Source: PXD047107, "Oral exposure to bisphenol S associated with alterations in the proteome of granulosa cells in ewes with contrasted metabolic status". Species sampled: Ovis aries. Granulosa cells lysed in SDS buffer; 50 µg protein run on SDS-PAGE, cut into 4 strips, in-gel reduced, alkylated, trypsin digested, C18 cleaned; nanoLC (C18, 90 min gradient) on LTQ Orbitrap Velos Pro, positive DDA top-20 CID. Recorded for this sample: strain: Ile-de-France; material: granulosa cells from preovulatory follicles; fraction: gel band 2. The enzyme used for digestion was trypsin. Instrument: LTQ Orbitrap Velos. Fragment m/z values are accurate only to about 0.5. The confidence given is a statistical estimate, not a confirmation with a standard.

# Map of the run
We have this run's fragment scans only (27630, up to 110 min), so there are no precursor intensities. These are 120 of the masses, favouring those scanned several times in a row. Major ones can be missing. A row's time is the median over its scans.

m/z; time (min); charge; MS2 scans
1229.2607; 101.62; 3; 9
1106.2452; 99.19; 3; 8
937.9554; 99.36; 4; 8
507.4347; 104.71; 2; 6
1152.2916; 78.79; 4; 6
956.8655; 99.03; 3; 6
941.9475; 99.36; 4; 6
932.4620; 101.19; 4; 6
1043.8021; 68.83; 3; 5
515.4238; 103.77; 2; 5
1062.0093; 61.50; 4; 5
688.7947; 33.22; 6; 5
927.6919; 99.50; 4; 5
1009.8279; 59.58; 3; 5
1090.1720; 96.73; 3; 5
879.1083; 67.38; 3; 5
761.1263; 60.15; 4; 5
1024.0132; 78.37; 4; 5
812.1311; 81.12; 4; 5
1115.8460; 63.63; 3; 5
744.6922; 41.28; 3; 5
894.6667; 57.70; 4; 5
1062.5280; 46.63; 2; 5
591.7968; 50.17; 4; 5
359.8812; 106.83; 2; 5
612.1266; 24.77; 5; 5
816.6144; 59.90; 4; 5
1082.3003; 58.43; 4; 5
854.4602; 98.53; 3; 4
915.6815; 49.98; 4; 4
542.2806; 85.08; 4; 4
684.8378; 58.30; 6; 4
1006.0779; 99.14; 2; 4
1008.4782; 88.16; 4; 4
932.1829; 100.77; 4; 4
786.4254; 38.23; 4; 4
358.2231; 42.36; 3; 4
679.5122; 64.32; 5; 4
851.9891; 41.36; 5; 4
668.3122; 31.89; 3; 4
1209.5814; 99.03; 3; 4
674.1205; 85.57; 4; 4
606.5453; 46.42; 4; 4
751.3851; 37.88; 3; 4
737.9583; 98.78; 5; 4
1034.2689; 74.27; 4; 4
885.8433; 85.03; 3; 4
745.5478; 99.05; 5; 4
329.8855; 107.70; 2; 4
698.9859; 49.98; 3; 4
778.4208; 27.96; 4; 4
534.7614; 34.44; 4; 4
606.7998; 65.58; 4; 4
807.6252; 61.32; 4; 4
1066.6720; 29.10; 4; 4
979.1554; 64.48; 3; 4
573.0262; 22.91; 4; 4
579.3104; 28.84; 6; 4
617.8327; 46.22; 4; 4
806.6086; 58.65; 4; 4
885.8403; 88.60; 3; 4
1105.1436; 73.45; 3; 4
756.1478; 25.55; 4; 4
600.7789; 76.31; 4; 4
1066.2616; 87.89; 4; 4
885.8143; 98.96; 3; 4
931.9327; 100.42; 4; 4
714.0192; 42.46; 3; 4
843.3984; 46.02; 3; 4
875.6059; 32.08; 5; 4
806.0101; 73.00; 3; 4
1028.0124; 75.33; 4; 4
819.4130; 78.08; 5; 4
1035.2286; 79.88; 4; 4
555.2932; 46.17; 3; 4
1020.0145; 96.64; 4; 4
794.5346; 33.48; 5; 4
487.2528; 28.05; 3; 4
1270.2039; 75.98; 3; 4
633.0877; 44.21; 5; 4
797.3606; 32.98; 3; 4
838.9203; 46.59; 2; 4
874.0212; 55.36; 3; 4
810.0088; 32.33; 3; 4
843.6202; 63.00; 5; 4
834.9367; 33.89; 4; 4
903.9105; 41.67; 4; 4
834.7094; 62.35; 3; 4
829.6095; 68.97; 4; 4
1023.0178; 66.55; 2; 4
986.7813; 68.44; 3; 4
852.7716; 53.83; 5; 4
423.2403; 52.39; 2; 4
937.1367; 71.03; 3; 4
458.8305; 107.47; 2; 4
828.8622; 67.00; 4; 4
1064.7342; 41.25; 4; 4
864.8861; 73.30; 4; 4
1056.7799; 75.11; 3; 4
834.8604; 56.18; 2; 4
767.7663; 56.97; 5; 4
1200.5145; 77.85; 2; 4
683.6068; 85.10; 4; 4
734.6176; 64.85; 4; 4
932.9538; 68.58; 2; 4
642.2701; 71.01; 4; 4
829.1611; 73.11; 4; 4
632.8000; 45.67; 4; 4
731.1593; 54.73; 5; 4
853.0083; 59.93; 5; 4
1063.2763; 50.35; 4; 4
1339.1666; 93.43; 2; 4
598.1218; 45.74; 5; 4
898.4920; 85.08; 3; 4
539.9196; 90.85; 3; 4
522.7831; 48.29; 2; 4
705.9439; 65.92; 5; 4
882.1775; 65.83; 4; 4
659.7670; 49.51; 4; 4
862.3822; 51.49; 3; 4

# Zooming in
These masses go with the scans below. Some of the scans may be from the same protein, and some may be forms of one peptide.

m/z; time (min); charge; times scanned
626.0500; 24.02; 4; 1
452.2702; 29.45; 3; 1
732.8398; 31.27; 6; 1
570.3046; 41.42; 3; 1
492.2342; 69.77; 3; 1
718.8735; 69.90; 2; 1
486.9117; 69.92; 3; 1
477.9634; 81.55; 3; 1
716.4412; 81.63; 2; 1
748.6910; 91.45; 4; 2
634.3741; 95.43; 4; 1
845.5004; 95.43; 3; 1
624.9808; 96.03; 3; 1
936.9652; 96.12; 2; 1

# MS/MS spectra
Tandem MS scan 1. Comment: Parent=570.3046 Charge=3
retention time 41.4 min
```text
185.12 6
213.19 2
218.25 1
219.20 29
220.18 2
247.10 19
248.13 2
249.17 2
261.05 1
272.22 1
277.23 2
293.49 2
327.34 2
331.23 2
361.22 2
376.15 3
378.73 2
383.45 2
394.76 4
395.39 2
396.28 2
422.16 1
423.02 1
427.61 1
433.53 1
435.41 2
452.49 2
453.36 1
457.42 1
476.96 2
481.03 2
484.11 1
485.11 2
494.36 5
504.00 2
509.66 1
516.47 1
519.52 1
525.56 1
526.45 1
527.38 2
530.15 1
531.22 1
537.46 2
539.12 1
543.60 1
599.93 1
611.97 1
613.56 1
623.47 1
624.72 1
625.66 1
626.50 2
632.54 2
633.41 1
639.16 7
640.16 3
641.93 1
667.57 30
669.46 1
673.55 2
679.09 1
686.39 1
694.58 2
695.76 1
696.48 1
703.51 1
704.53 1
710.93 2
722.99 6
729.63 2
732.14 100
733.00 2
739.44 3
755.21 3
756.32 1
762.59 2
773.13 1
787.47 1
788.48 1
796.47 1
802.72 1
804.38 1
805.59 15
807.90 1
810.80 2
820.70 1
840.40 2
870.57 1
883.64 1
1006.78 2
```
What each peak is:
  494.36 y4
  639.16 y11++
  667.57 y12++
  732.14 y13++
  805.59 y14++
  537.46 y14+++
  247.10 b2
  376.15 b3
  219.20 a2
Leading candidate: VFEGNRPTNSIVFTK 0.95
From: Glucose-6-phosphate isomerase (GPI, A0AC11BKA2)

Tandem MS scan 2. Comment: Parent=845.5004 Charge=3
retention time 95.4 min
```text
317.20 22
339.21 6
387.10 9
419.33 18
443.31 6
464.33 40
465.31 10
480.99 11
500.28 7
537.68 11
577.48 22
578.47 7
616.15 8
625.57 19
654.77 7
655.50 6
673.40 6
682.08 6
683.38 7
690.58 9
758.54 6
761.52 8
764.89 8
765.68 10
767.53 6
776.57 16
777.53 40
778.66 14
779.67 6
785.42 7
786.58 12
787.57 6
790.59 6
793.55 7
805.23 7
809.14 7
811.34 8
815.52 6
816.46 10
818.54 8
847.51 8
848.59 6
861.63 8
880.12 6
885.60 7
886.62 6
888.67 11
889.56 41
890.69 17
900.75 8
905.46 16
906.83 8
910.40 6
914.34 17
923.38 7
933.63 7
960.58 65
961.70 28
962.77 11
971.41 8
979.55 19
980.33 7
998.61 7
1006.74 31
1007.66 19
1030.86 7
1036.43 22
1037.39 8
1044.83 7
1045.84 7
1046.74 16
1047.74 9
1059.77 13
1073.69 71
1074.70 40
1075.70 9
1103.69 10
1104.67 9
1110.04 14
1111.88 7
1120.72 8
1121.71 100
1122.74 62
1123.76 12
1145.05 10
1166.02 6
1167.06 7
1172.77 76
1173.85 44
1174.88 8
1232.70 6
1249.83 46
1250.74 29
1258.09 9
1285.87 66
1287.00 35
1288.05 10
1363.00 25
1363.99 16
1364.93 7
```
What each peak is:
  317.20 y3
  464.33 y4
  577.48 y5
  690.58 y6
  777.53 y7
  1006.74 y9
  1121.71 y10
  1249.83 y11
  625.57 y11++
  1363.00 y12
  682.08 y12++
  419.33 b3
  776.57 b6
  889.56 b7
  960.58 b8
  480.99 b8++
  1073.69 b9
  537.68 b9++
  1172.77 b10
  1285.87 b11
  815.52 b14++
  979.55 b17++
  1036.43 b18++
  1110.04 b19++
  888.67 y8-NH3
  1103.69 y10-H2O
  914.34 b16-H2O++
  465.31 y4 13C
  578.47 y5 13C
  778.66 y7 13C
  890.69 b7 13C
  961.70 b8 13C
  1007.66 y9 13C
  1074.70 b9 13C
  1122.74 y10 13C
  1173.85 b10 13C
  1250.74 y11 13C
  1287.00 b11 13C
  1363.99 y12 13C
Leading candidate: FDRPFLIAIVLKDTQSIIFLGK 0.99
From: Serpin domain-containing protein (JEQ12_008022, A0A835ZPL0)

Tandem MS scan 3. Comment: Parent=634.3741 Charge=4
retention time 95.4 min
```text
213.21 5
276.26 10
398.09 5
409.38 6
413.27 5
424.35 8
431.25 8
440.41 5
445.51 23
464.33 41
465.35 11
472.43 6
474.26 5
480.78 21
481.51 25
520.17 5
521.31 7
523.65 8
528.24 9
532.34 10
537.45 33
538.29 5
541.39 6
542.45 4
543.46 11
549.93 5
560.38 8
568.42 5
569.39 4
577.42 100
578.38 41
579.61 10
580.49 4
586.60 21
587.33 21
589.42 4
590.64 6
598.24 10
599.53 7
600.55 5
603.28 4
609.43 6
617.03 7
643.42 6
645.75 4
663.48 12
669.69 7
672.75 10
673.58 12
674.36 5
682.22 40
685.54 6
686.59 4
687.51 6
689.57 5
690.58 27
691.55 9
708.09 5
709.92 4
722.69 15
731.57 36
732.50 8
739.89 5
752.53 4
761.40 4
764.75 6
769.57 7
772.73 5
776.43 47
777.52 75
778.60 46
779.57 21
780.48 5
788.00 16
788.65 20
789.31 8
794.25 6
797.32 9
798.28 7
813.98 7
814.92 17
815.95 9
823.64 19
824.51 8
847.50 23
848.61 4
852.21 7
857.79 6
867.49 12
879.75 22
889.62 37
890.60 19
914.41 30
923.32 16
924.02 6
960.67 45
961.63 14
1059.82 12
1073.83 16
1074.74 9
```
Same neutral mass as scan 2, at another charge and at about the same time. The peaks in common include that scan's b8, b8++, b9++, y4, y5, y6, y7 and y12++.
What each peak is:
  464.33 y4
  577.42 y5
  690.58 y6
  777.52 y7
  682.22 y12++
  731.57 y13++
  788.00 y14++
  823.64 y15++
  663.48 b5
  776.43 b6
  889.62 b7
  445.51 b7++
  960.67 b8
  480.78 b8++
  537.45 b9++
  643.42 b11++
  879.75 b15++
  923.32 b16++
  560.38 y5-NH3
  465.35 y4 13C
  578.38 y5 13C
  691.55 y6 13C
  778.60 y7 13C
  890.60 b7 13C
  961.63 b8 13C
Leading candidate: FDRPFLIAIVLKDTQSIIFLGK 0.99
From: Serpin domain-containing protein (JEQ12_008022, A0A835ZPL0)

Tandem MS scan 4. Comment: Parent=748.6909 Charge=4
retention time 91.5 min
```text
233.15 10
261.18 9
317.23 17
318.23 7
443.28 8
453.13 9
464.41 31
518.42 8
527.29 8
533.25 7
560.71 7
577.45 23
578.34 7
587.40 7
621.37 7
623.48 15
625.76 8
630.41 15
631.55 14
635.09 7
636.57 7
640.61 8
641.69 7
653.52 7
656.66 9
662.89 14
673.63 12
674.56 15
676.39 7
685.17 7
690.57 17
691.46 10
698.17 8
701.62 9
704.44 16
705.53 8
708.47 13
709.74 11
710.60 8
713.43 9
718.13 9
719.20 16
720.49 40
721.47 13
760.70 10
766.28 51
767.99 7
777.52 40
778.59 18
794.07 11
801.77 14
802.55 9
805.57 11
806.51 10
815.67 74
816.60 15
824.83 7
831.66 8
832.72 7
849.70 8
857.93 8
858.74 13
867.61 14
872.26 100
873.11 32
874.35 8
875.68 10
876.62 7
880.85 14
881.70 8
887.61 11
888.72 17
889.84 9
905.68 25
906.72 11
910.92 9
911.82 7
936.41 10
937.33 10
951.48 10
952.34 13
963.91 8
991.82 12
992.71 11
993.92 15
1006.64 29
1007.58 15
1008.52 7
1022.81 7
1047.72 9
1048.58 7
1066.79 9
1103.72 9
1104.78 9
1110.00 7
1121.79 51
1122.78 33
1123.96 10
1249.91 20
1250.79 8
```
Against scan 2, this peptide measures about 457.26 Da heavier. Recurring here: scan 2's y3, y4, y5, y6, y7, y9, y10 and y11. Shifted by that mass, divided by the ion's charge: that scan's b8++ to 709.74 (b12++ here), b9++ to 766.28 (b13++ here).
What each peak is:
  317.23 y3
  464.41 y4
  577.45 y5
  690.57 y6
  777.52 y7
  905.68 y8
  1006.64 y9
  1121.79 y10
  1249.91 y11
  720.49 b6
  709.74 b12++
  766.28 b13++
  815.67 b14++
  872.26 b15++
  936.41 b16++
  993.92 b17++
  887.61 y8-H2O
  1103.72 b9-NH3 or y10-H2O
  578.34 y5 13C
  721.47 b6 13C
  778.59 y7 13C
  906.72 y8 13C
  1007.58 y9 13C
  1122.78 y10 13C
  1250.79 y11 13C
Leading candidate: TTVRFDRPFLIAIVLKDTQSIIFLGK 0.99
From: Serpin domain-containing protein (JEQ12_008022, A0A835ZPL0)

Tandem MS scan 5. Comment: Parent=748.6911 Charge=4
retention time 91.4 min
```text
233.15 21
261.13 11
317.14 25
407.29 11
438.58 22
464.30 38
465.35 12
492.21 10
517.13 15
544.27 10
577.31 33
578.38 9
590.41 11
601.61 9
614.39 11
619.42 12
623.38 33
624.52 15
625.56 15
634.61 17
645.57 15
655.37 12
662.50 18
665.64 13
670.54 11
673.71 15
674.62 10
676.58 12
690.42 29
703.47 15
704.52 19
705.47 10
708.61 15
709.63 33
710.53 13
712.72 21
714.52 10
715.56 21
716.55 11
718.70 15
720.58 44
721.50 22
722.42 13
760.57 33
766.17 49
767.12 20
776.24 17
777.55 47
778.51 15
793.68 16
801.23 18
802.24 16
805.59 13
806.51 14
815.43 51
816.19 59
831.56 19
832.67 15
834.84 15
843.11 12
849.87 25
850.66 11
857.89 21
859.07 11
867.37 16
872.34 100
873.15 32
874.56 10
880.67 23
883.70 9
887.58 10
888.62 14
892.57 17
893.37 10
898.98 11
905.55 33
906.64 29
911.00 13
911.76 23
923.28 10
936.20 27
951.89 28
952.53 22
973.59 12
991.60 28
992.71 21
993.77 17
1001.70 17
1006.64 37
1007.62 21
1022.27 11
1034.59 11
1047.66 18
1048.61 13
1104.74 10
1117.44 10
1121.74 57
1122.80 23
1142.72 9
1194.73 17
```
Same precursor as scan 4 and at about the same time. Recurring here: scan 4's y3, y4, y5, y6, y7, y8, y9 and y10.
What each peak is:
  317.14 y3
  464.30 y4
  577.31 y5
  690.42 y6
  777.55 y7
  905.55 y8
  1006.64 y9
  1121.74 y10
  720.58 b6
  973.59 b8
  709.63 b12++
  766.17 b13++
  815.43 b14++
  872.34 b15++
  936.20 b16++
  465.35 y4 13C
  578.38 y5 13C
  721.50 b6 13C
  778.51 y7 13C
  1007.62 y9 13C
  1122.80 y10 13C
Leading candidate: TTVRFDRPFLIAIVLKDTQSIIFLGK 0.99
From: Serpin domain-containing protein (JEQ12_008022, A0A835ZPL0)

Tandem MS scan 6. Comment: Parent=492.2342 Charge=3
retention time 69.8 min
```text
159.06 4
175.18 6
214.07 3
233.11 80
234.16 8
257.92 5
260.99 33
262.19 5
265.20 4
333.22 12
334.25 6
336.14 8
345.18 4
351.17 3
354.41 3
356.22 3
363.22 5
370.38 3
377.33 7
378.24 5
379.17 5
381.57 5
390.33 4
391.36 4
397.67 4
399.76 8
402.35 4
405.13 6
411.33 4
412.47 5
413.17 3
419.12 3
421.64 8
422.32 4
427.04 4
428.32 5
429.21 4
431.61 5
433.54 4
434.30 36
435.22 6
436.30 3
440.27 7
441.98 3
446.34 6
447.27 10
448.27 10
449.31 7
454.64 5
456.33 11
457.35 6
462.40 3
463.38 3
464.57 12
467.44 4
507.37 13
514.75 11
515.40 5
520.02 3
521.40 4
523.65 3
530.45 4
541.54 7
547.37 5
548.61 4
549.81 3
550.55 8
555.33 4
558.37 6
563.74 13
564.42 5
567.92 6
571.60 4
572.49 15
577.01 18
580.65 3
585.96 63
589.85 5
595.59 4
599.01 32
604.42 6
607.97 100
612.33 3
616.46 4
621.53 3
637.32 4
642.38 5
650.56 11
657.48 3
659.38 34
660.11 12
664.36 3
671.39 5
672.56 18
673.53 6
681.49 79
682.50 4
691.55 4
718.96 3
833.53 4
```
What each peak is:
  175.18 y1
  333.22 y3
  434.30 y4
  547.37 y5
  604.42 y6
  514.75 y10++
  572.49 y11++
  607.97 y12++
  681.49 y13++
  260.99 b2
  447.27 b4
  336.14 b6++
  464.57 b9++
  599.01 y12-H2O++
  672.56 y13-H2O++
  233.11 a2
  435.22 y4 13C
Leading candidate: IFADADLSGITGTR plus a calcium ion in place of two protons (+37.947 Da), site not determined 0.90
From: Serpin domain-containing protein (JEQ12_008022, A0A835ZPL0)

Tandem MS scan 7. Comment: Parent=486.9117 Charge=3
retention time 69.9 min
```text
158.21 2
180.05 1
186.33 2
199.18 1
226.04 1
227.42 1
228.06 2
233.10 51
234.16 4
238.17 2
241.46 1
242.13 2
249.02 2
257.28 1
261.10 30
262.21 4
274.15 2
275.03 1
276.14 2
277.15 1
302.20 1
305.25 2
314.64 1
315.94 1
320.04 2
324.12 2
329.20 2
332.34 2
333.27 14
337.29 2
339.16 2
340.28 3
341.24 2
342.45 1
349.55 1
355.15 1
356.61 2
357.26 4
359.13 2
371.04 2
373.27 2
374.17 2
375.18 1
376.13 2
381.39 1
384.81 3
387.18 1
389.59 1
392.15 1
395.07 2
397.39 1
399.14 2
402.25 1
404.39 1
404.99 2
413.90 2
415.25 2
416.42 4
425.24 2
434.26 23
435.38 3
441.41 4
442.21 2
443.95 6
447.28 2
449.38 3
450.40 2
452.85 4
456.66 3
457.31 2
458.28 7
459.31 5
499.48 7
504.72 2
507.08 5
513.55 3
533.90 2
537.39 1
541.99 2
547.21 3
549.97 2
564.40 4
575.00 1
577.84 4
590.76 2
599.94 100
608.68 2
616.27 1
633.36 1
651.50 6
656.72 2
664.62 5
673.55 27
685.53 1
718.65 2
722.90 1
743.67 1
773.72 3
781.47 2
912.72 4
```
What each peak is: none made
Leading candidate: unknown

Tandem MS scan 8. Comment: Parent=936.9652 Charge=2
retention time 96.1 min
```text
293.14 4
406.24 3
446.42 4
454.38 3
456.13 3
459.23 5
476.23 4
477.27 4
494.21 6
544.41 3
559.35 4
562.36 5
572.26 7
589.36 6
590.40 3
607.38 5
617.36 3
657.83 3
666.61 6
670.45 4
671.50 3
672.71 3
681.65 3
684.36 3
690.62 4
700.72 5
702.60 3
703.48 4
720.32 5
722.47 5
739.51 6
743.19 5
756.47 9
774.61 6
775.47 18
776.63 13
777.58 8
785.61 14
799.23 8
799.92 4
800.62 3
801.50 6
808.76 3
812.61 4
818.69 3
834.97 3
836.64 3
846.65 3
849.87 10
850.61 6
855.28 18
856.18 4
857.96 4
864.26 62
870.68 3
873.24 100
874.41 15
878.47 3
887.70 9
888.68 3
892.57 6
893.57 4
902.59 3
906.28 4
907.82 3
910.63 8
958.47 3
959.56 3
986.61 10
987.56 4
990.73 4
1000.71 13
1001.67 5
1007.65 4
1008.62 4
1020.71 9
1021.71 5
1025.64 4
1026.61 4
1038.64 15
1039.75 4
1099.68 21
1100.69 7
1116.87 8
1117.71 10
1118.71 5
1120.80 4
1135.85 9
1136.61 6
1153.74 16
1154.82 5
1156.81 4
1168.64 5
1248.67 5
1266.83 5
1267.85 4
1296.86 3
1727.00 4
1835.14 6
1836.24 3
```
What each peak is:
  446.42 y4
  559.35 y5
  774.61 y7
  887.70 y8
  1000.71 y9
  1153.74 y10
  1266.83 y11
  690.62 y12++
  836.64 y14++
  607.38 b5
  873.24 b7
  986.61 b8
  1099.68 b9
  1727.00 b15
  670.45 y6-NH3
  870.68 y8-NH3
  476.23 b4-H2O
  477.27 b4-NH3
  589.36 b5-H2O
  702.60 b6-H2O
  703.48 b6-NH3
  1168.64 b10-H2O
  874.41 b7 13C
  888.68 y8 13C
  987.56 b8 13C
  1001.67 y9 13C
  1100.69 b9 13C
  1154.82 y10 13C
  1267.85 y11 13C
Leading candidate: SNYELIDILSQLGIEK plus a calcium ion in place of two protons (+37.947 Da), site not determined 0.90
From: Serpin domain-containing protein (JEQ12_008022, A0A835ZPL0)

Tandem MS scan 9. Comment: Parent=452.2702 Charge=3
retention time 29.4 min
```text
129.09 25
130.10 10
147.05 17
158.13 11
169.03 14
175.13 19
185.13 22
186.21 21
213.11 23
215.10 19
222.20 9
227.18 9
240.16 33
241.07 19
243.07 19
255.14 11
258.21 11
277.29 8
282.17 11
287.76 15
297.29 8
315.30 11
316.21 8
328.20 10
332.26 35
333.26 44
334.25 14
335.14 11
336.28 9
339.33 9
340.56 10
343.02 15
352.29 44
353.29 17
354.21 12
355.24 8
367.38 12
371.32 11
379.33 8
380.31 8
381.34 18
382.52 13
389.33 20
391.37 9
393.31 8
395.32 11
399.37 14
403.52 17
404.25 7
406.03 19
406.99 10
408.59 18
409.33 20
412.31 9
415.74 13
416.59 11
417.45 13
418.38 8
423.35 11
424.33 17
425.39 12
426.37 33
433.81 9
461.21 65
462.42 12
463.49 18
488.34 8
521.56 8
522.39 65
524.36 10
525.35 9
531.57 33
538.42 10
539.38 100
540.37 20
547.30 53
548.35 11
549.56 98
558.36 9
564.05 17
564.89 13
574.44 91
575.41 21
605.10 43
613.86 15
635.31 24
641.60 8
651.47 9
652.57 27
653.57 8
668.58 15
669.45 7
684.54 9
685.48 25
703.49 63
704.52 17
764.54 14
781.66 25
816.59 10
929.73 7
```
What each peak is:
  147.05 y1
  332.26 y3
  461.21 y4
  574.44 y5
  703.49 y6
  352.29 y6++
  816.59 y7
  929.73 y8
  549.56 y10++
  613.86 y11++
  258.21 b2
  426.37 b4
  539.38 b5
  652.57 b6
  781.66 b7
  391.37 b7++
  605.10 b11++
  240.16 b2-H2O
  522.39 b5-NH3
  540.37 b5 13C
  575.41 y5 13C
  653.57 b6 13C
  704.52 y6 13C
Leading candidate: KEPALLELEGKK 0.99
From: Adenylyl cyclase-associated protein (JEQ12_000182, A0A836APE0)

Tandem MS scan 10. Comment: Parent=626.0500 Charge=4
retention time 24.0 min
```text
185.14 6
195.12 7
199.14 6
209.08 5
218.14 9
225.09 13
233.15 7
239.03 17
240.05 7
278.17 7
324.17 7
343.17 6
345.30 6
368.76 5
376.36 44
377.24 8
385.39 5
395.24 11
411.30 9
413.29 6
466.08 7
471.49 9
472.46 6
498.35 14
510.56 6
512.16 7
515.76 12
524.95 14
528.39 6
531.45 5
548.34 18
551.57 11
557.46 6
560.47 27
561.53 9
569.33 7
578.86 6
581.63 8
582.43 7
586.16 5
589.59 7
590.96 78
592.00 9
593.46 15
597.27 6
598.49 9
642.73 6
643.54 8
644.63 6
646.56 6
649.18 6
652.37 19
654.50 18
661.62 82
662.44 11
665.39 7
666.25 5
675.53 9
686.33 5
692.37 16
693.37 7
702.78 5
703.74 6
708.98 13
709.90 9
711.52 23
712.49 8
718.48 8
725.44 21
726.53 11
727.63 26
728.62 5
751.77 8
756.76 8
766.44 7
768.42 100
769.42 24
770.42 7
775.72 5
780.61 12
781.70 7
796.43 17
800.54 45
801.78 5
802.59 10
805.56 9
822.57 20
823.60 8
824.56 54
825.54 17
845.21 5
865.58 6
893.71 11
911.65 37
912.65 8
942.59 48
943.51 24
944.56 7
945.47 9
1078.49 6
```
What each peak is:
  218.14 y2
  376.36 y4
  548.34 y6
  711.52 y7
  768.42 y8
  942.59 y9
  590.96 y11++
  727.63 y14++
  199.14 b2
  654.50 b6
  725.44 b7
  824.56 b8
  911.65 b9
  524.95 b10++
  661.62 b13++
  780.61 b15++
  395.24 b4-NH3
  652.37 b18+++ or b13-H2O++
  377.24 y4 13C
  712.49 y7 13C
  726.53 b7 13C
  769.42 y8 13C
  825.54 b8 13C
  912.65 b9 13C
  943.51 y9 13C
Leading candidate: VVGRLEAVSHASDTHC(pam)GYGDSAAK 0.90
From: Adenylyl cyclase-associated protein (JEQ12_000182, A0A836APE0)

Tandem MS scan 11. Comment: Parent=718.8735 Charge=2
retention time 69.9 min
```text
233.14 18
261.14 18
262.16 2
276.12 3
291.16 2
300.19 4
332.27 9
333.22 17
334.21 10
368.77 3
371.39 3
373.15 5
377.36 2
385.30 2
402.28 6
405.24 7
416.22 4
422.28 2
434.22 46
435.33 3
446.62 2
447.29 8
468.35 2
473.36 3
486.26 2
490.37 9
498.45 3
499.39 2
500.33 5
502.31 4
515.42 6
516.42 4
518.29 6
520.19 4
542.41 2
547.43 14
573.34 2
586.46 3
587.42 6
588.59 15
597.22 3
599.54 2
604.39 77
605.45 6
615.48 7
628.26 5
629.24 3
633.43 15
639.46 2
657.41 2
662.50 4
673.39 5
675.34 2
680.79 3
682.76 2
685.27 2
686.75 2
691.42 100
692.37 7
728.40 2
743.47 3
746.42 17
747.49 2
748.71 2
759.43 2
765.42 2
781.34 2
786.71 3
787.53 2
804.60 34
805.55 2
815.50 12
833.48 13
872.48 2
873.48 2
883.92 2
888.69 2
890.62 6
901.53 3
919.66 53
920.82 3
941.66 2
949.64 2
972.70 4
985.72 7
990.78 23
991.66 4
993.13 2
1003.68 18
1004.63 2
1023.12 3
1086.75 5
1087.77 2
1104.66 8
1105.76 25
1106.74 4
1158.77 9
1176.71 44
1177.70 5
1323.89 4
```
Relative to scan 6, the neutral mass is about 37.95 Da lighter. The peaks in common include scan 6's b2, b4, y3, y4, y5 and y6.
What each peak is:
  333.22 y3
  434.22 y4
  547.43 y5
  604.39 y6
  691.42 y7
  804.60 y8
  919.66 y9
  990.78 y10
  1105.76 y11
  1176.71 y12
  261.14 b2
  332.27 b3
  447.29 b4
  518.29 b5
  633.43 b6
  746.42 b7
  833.48 b8
  890.62 b9
  1003.68 b10
  1104.66 b11
  586.46 y6-H2O
  587.42 y6-NH3
  673.39 y7-H2O
  901.53 y9-H2O
  500.33 b5-H2O
  728.40 b7-H2O
  815.50 b8-H2O
  872.48 b9-H2O
  233.14 a2
  490.37 a5
  435.33 y4 13C
  692.37 y7 13C
  747.49 b7 13C
  920.82 y9 13C
  991.66 y10 13C
  1004.63 b10 13C
  1106.74 y11 13C
  1177.70 y12 13C
Leading candidate: IFADADLSGITGTR 0.99
From: Serpin domain-containing protein (JEQ12_008022, A0A835ZPL0)

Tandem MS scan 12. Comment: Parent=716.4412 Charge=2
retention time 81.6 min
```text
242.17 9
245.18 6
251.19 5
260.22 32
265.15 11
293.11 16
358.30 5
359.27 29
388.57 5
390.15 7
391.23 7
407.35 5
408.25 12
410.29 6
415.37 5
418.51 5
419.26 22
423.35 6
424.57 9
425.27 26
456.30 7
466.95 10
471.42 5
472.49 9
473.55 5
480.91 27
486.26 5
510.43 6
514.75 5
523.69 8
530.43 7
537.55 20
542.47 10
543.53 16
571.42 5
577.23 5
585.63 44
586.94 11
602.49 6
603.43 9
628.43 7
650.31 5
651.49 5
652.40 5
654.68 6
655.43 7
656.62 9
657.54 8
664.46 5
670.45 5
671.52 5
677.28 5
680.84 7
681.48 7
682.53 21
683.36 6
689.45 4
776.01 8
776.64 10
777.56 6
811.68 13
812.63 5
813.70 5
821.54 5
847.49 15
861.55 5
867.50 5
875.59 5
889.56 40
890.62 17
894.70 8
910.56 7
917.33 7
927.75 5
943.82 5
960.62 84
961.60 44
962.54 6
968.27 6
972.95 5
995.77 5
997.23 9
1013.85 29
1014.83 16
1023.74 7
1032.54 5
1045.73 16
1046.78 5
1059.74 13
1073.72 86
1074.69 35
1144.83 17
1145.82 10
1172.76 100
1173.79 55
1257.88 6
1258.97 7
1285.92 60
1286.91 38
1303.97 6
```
Compared with scan 3, the neutral mass is about 1102.60 Da lighter. Recurring here: scan 3's b7, b8, b8++ and b9++.
What each peak is:
  260.22 y2
  359.27 y3
  472.49 y4
  543.53 y5
  656.62 y6
  1013.85 y9
  585.63 y10++
  419.26 b3
  889.56 b7
  960.62 b8
  480.91 b8++
  1073.72 b9
  537.55 b9++
  1172.76 b10
  586.94 b10++
  1285.92 b11
  242.17 y2-H2O
  995.77 y9-H2O
  245.18 b2-H2O
  391.23 a3
  861.55 a7
  1045.73 a9
  1257.88 a11
  890.62 b7 13C
  961.60 b8 13C
  1014.83 y9 13C
  1074.69 b9 13C
  1173.79 b10 13C
  1286.91 b11 13C
Leading candidate: FDRPFLIAIVLK 0.99
From: Serpin domain-containing protein (JEQ12_008022, A0A835ZPL0)

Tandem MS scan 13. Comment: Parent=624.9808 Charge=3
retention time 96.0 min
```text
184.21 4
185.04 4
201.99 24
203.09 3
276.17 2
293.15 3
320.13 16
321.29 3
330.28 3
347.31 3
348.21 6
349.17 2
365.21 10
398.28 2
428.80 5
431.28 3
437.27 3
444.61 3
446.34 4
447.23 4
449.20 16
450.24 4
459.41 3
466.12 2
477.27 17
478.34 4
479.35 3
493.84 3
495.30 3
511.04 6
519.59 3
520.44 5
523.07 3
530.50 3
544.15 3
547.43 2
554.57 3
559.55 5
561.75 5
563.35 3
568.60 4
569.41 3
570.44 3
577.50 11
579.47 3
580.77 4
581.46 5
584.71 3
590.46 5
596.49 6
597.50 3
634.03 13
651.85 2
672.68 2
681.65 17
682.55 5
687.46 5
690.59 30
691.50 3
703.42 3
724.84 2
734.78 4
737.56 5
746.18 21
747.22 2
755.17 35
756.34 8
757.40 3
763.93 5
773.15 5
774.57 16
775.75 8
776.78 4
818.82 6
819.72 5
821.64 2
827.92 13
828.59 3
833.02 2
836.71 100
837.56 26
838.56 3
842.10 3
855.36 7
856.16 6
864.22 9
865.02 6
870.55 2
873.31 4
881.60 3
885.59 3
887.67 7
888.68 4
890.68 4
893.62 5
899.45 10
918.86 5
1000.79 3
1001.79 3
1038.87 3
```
Same neutral mass as scan 8, at another charge and at about the same time. Recurring here: that scan's y4, y5, y7, y8, y9, y12++ and y14++.
What each peak is:
  276.17 y2
  446.34 y4
  559.55 y5
  687.46 y6
  774.57 y7
  887.67 y8
  1000.79 y9
  577.50 y10++
  634.03 y11++
  690.59 y12++
  755.17 y13++
  836.71 y14++
  201.99 b2
  365.21 b3
  864.22 b15++
  681.65 y12-H2O++
  746.18 y13-H2O++
  477.27 b4-NH3
  827.92 y14-H2O++ or y14-NH3++
  478.34 b4-NH3 13C
  775.75 y7 13C
  888.68 y8 13C
Leading candidate: SNYELIDILSQLGIEK plus a calcium ion in place of two protons (+37.947 Da), site not determined 0.90
From: Serpin domain-containing protein (JEQ12_008022, A0A835ZPL0)

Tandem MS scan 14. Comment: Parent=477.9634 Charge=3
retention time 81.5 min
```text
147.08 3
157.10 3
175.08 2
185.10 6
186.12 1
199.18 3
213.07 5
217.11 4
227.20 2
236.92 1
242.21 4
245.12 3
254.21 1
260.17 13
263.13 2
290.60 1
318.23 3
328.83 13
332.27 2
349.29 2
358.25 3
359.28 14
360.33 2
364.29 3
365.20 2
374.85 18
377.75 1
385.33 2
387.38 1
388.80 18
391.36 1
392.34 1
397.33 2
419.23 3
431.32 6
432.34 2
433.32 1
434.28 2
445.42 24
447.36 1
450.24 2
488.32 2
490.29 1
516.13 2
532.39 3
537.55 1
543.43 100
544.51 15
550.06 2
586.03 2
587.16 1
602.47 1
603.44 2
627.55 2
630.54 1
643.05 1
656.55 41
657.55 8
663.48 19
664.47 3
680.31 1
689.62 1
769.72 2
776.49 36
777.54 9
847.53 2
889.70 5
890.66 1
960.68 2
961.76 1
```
Same neutral mass as scan 12, at another charge and at about the same time. Shared peaks include that scan's b3, b7, b8, y2, y3, y5 and y6.
What each peak is:
  147.08 y1
  260.17 y2
  359.28 y3
  543.43 y5
  656.55 y6
  328.83 y6++
  385.33 y7++
  263.13 b2
  419.23 b3
  663.48 b5
  776.49 b6
  388.80 b6++
  889.70 b7
  445.42 b7++
  960.68 b8
  242.21 y2-H2O
  245.12 b2-H2O
  488.32 a4
  360.33 y3 13C
  544.51 y5 13C
  657.55 y6 13C
  664.47 b5 13C
  777.54 b6 13C
  890.66 b7 13C
  961.76 b8 13C
Leading candidate: FDRPFLIAIVLK 0.99
From: Serpin domain-containing protein (JEQ12_008022, A0A835ZPL0)

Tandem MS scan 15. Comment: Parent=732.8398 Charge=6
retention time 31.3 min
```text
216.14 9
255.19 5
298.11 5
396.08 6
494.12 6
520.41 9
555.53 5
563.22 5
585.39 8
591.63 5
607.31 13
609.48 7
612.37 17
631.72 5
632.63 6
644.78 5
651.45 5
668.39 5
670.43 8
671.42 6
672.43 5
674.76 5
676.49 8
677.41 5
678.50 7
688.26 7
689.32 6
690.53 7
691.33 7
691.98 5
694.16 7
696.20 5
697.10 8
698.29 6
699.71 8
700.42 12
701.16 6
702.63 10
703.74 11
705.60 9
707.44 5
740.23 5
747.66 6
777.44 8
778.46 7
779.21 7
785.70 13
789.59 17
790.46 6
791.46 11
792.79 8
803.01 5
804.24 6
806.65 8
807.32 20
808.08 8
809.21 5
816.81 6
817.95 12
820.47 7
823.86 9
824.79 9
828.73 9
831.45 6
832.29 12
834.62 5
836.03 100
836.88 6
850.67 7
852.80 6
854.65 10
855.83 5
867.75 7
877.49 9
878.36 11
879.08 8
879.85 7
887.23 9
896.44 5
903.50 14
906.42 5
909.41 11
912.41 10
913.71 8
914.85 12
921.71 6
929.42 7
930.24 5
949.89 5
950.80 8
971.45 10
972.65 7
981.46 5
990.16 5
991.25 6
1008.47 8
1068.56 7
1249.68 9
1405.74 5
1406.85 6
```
What each peak is: none made
Leading candidate: not identified

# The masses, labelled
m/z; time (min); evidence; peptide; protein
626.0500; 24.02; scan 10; VVGRLEAVSHASDTHC(pam)GYGDSAAK; Adenylyl cyclase-associated protein (A0A836APE0)
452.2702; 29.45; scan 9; KEPALLELEGKK; Adenylyl cyclase-associated protein (A0A836APE0)
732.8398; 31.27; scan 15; unassigned; -
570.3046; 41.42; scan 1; VFEGNRPTNSIVFTK; GPI
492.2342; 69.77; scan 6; IFADADLSGITGTR and a calcium ion in place of two protons (+37.947 Da), position not fixed by the fragments; Serpin domain-containing protein (A0A835ZPL0)
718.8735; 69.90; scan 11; IFADADLSGITGTR; Serpin domain-containing protein (A0A835ZPL0)
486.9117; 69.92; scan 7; unassigned; -
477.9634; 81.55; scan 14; FDRPFLIAIVLK; Serpin domain-containing protein (A0A835ZPL0)
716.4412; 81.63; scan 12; FDRPFLIAIVLK; Serpin domain-containing protein (A0A835ZPL0)
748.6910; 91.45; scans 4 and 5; TTVRFDRPFLIAIVLKDTQSIIFLGK; Serpin domain-containing protein (A0A835ZPL0)
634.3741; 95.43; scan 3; FDRPFLIAIVLKDTQSIIFLGK; Serpin domain-containing protein (A0A835ZPL0)
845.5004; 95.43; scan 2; FDRPFLIAIVLKDTQSIIFLGK; Serpin domain-containing protein (A0A835ZPL0)
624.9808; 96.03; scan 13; SNYELIDILSQLGIEK and a calcium ion in place of two protons (+37.947 Da), position not fixed by the fragments; Serpin domain-containing protein (A0A835ZPL0)
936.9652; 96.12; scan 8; SNYELIDILSQLGIEK + a calcium ion in place of two protons (+37.947 Da) (site open); Serpin domain-containing protein (A0A835ZPL0)

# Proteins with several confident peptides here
- Scans 2, 3, 4, 5, 6, 8, 11, 12, 13 and 14: 5 peptides of Serpin domain-containing protein (JEQ12_008022, A0A835ZPL0). These scans cover residues 310-339 and 377-402 of its 409 residues.
- Scans 9 and 10: 2 peptides of Adenylyl cyclase-associated protein (JEQ12_000182, A0A836APE0). These scans cover residues 521-544 and 821-832 of its 979 residues.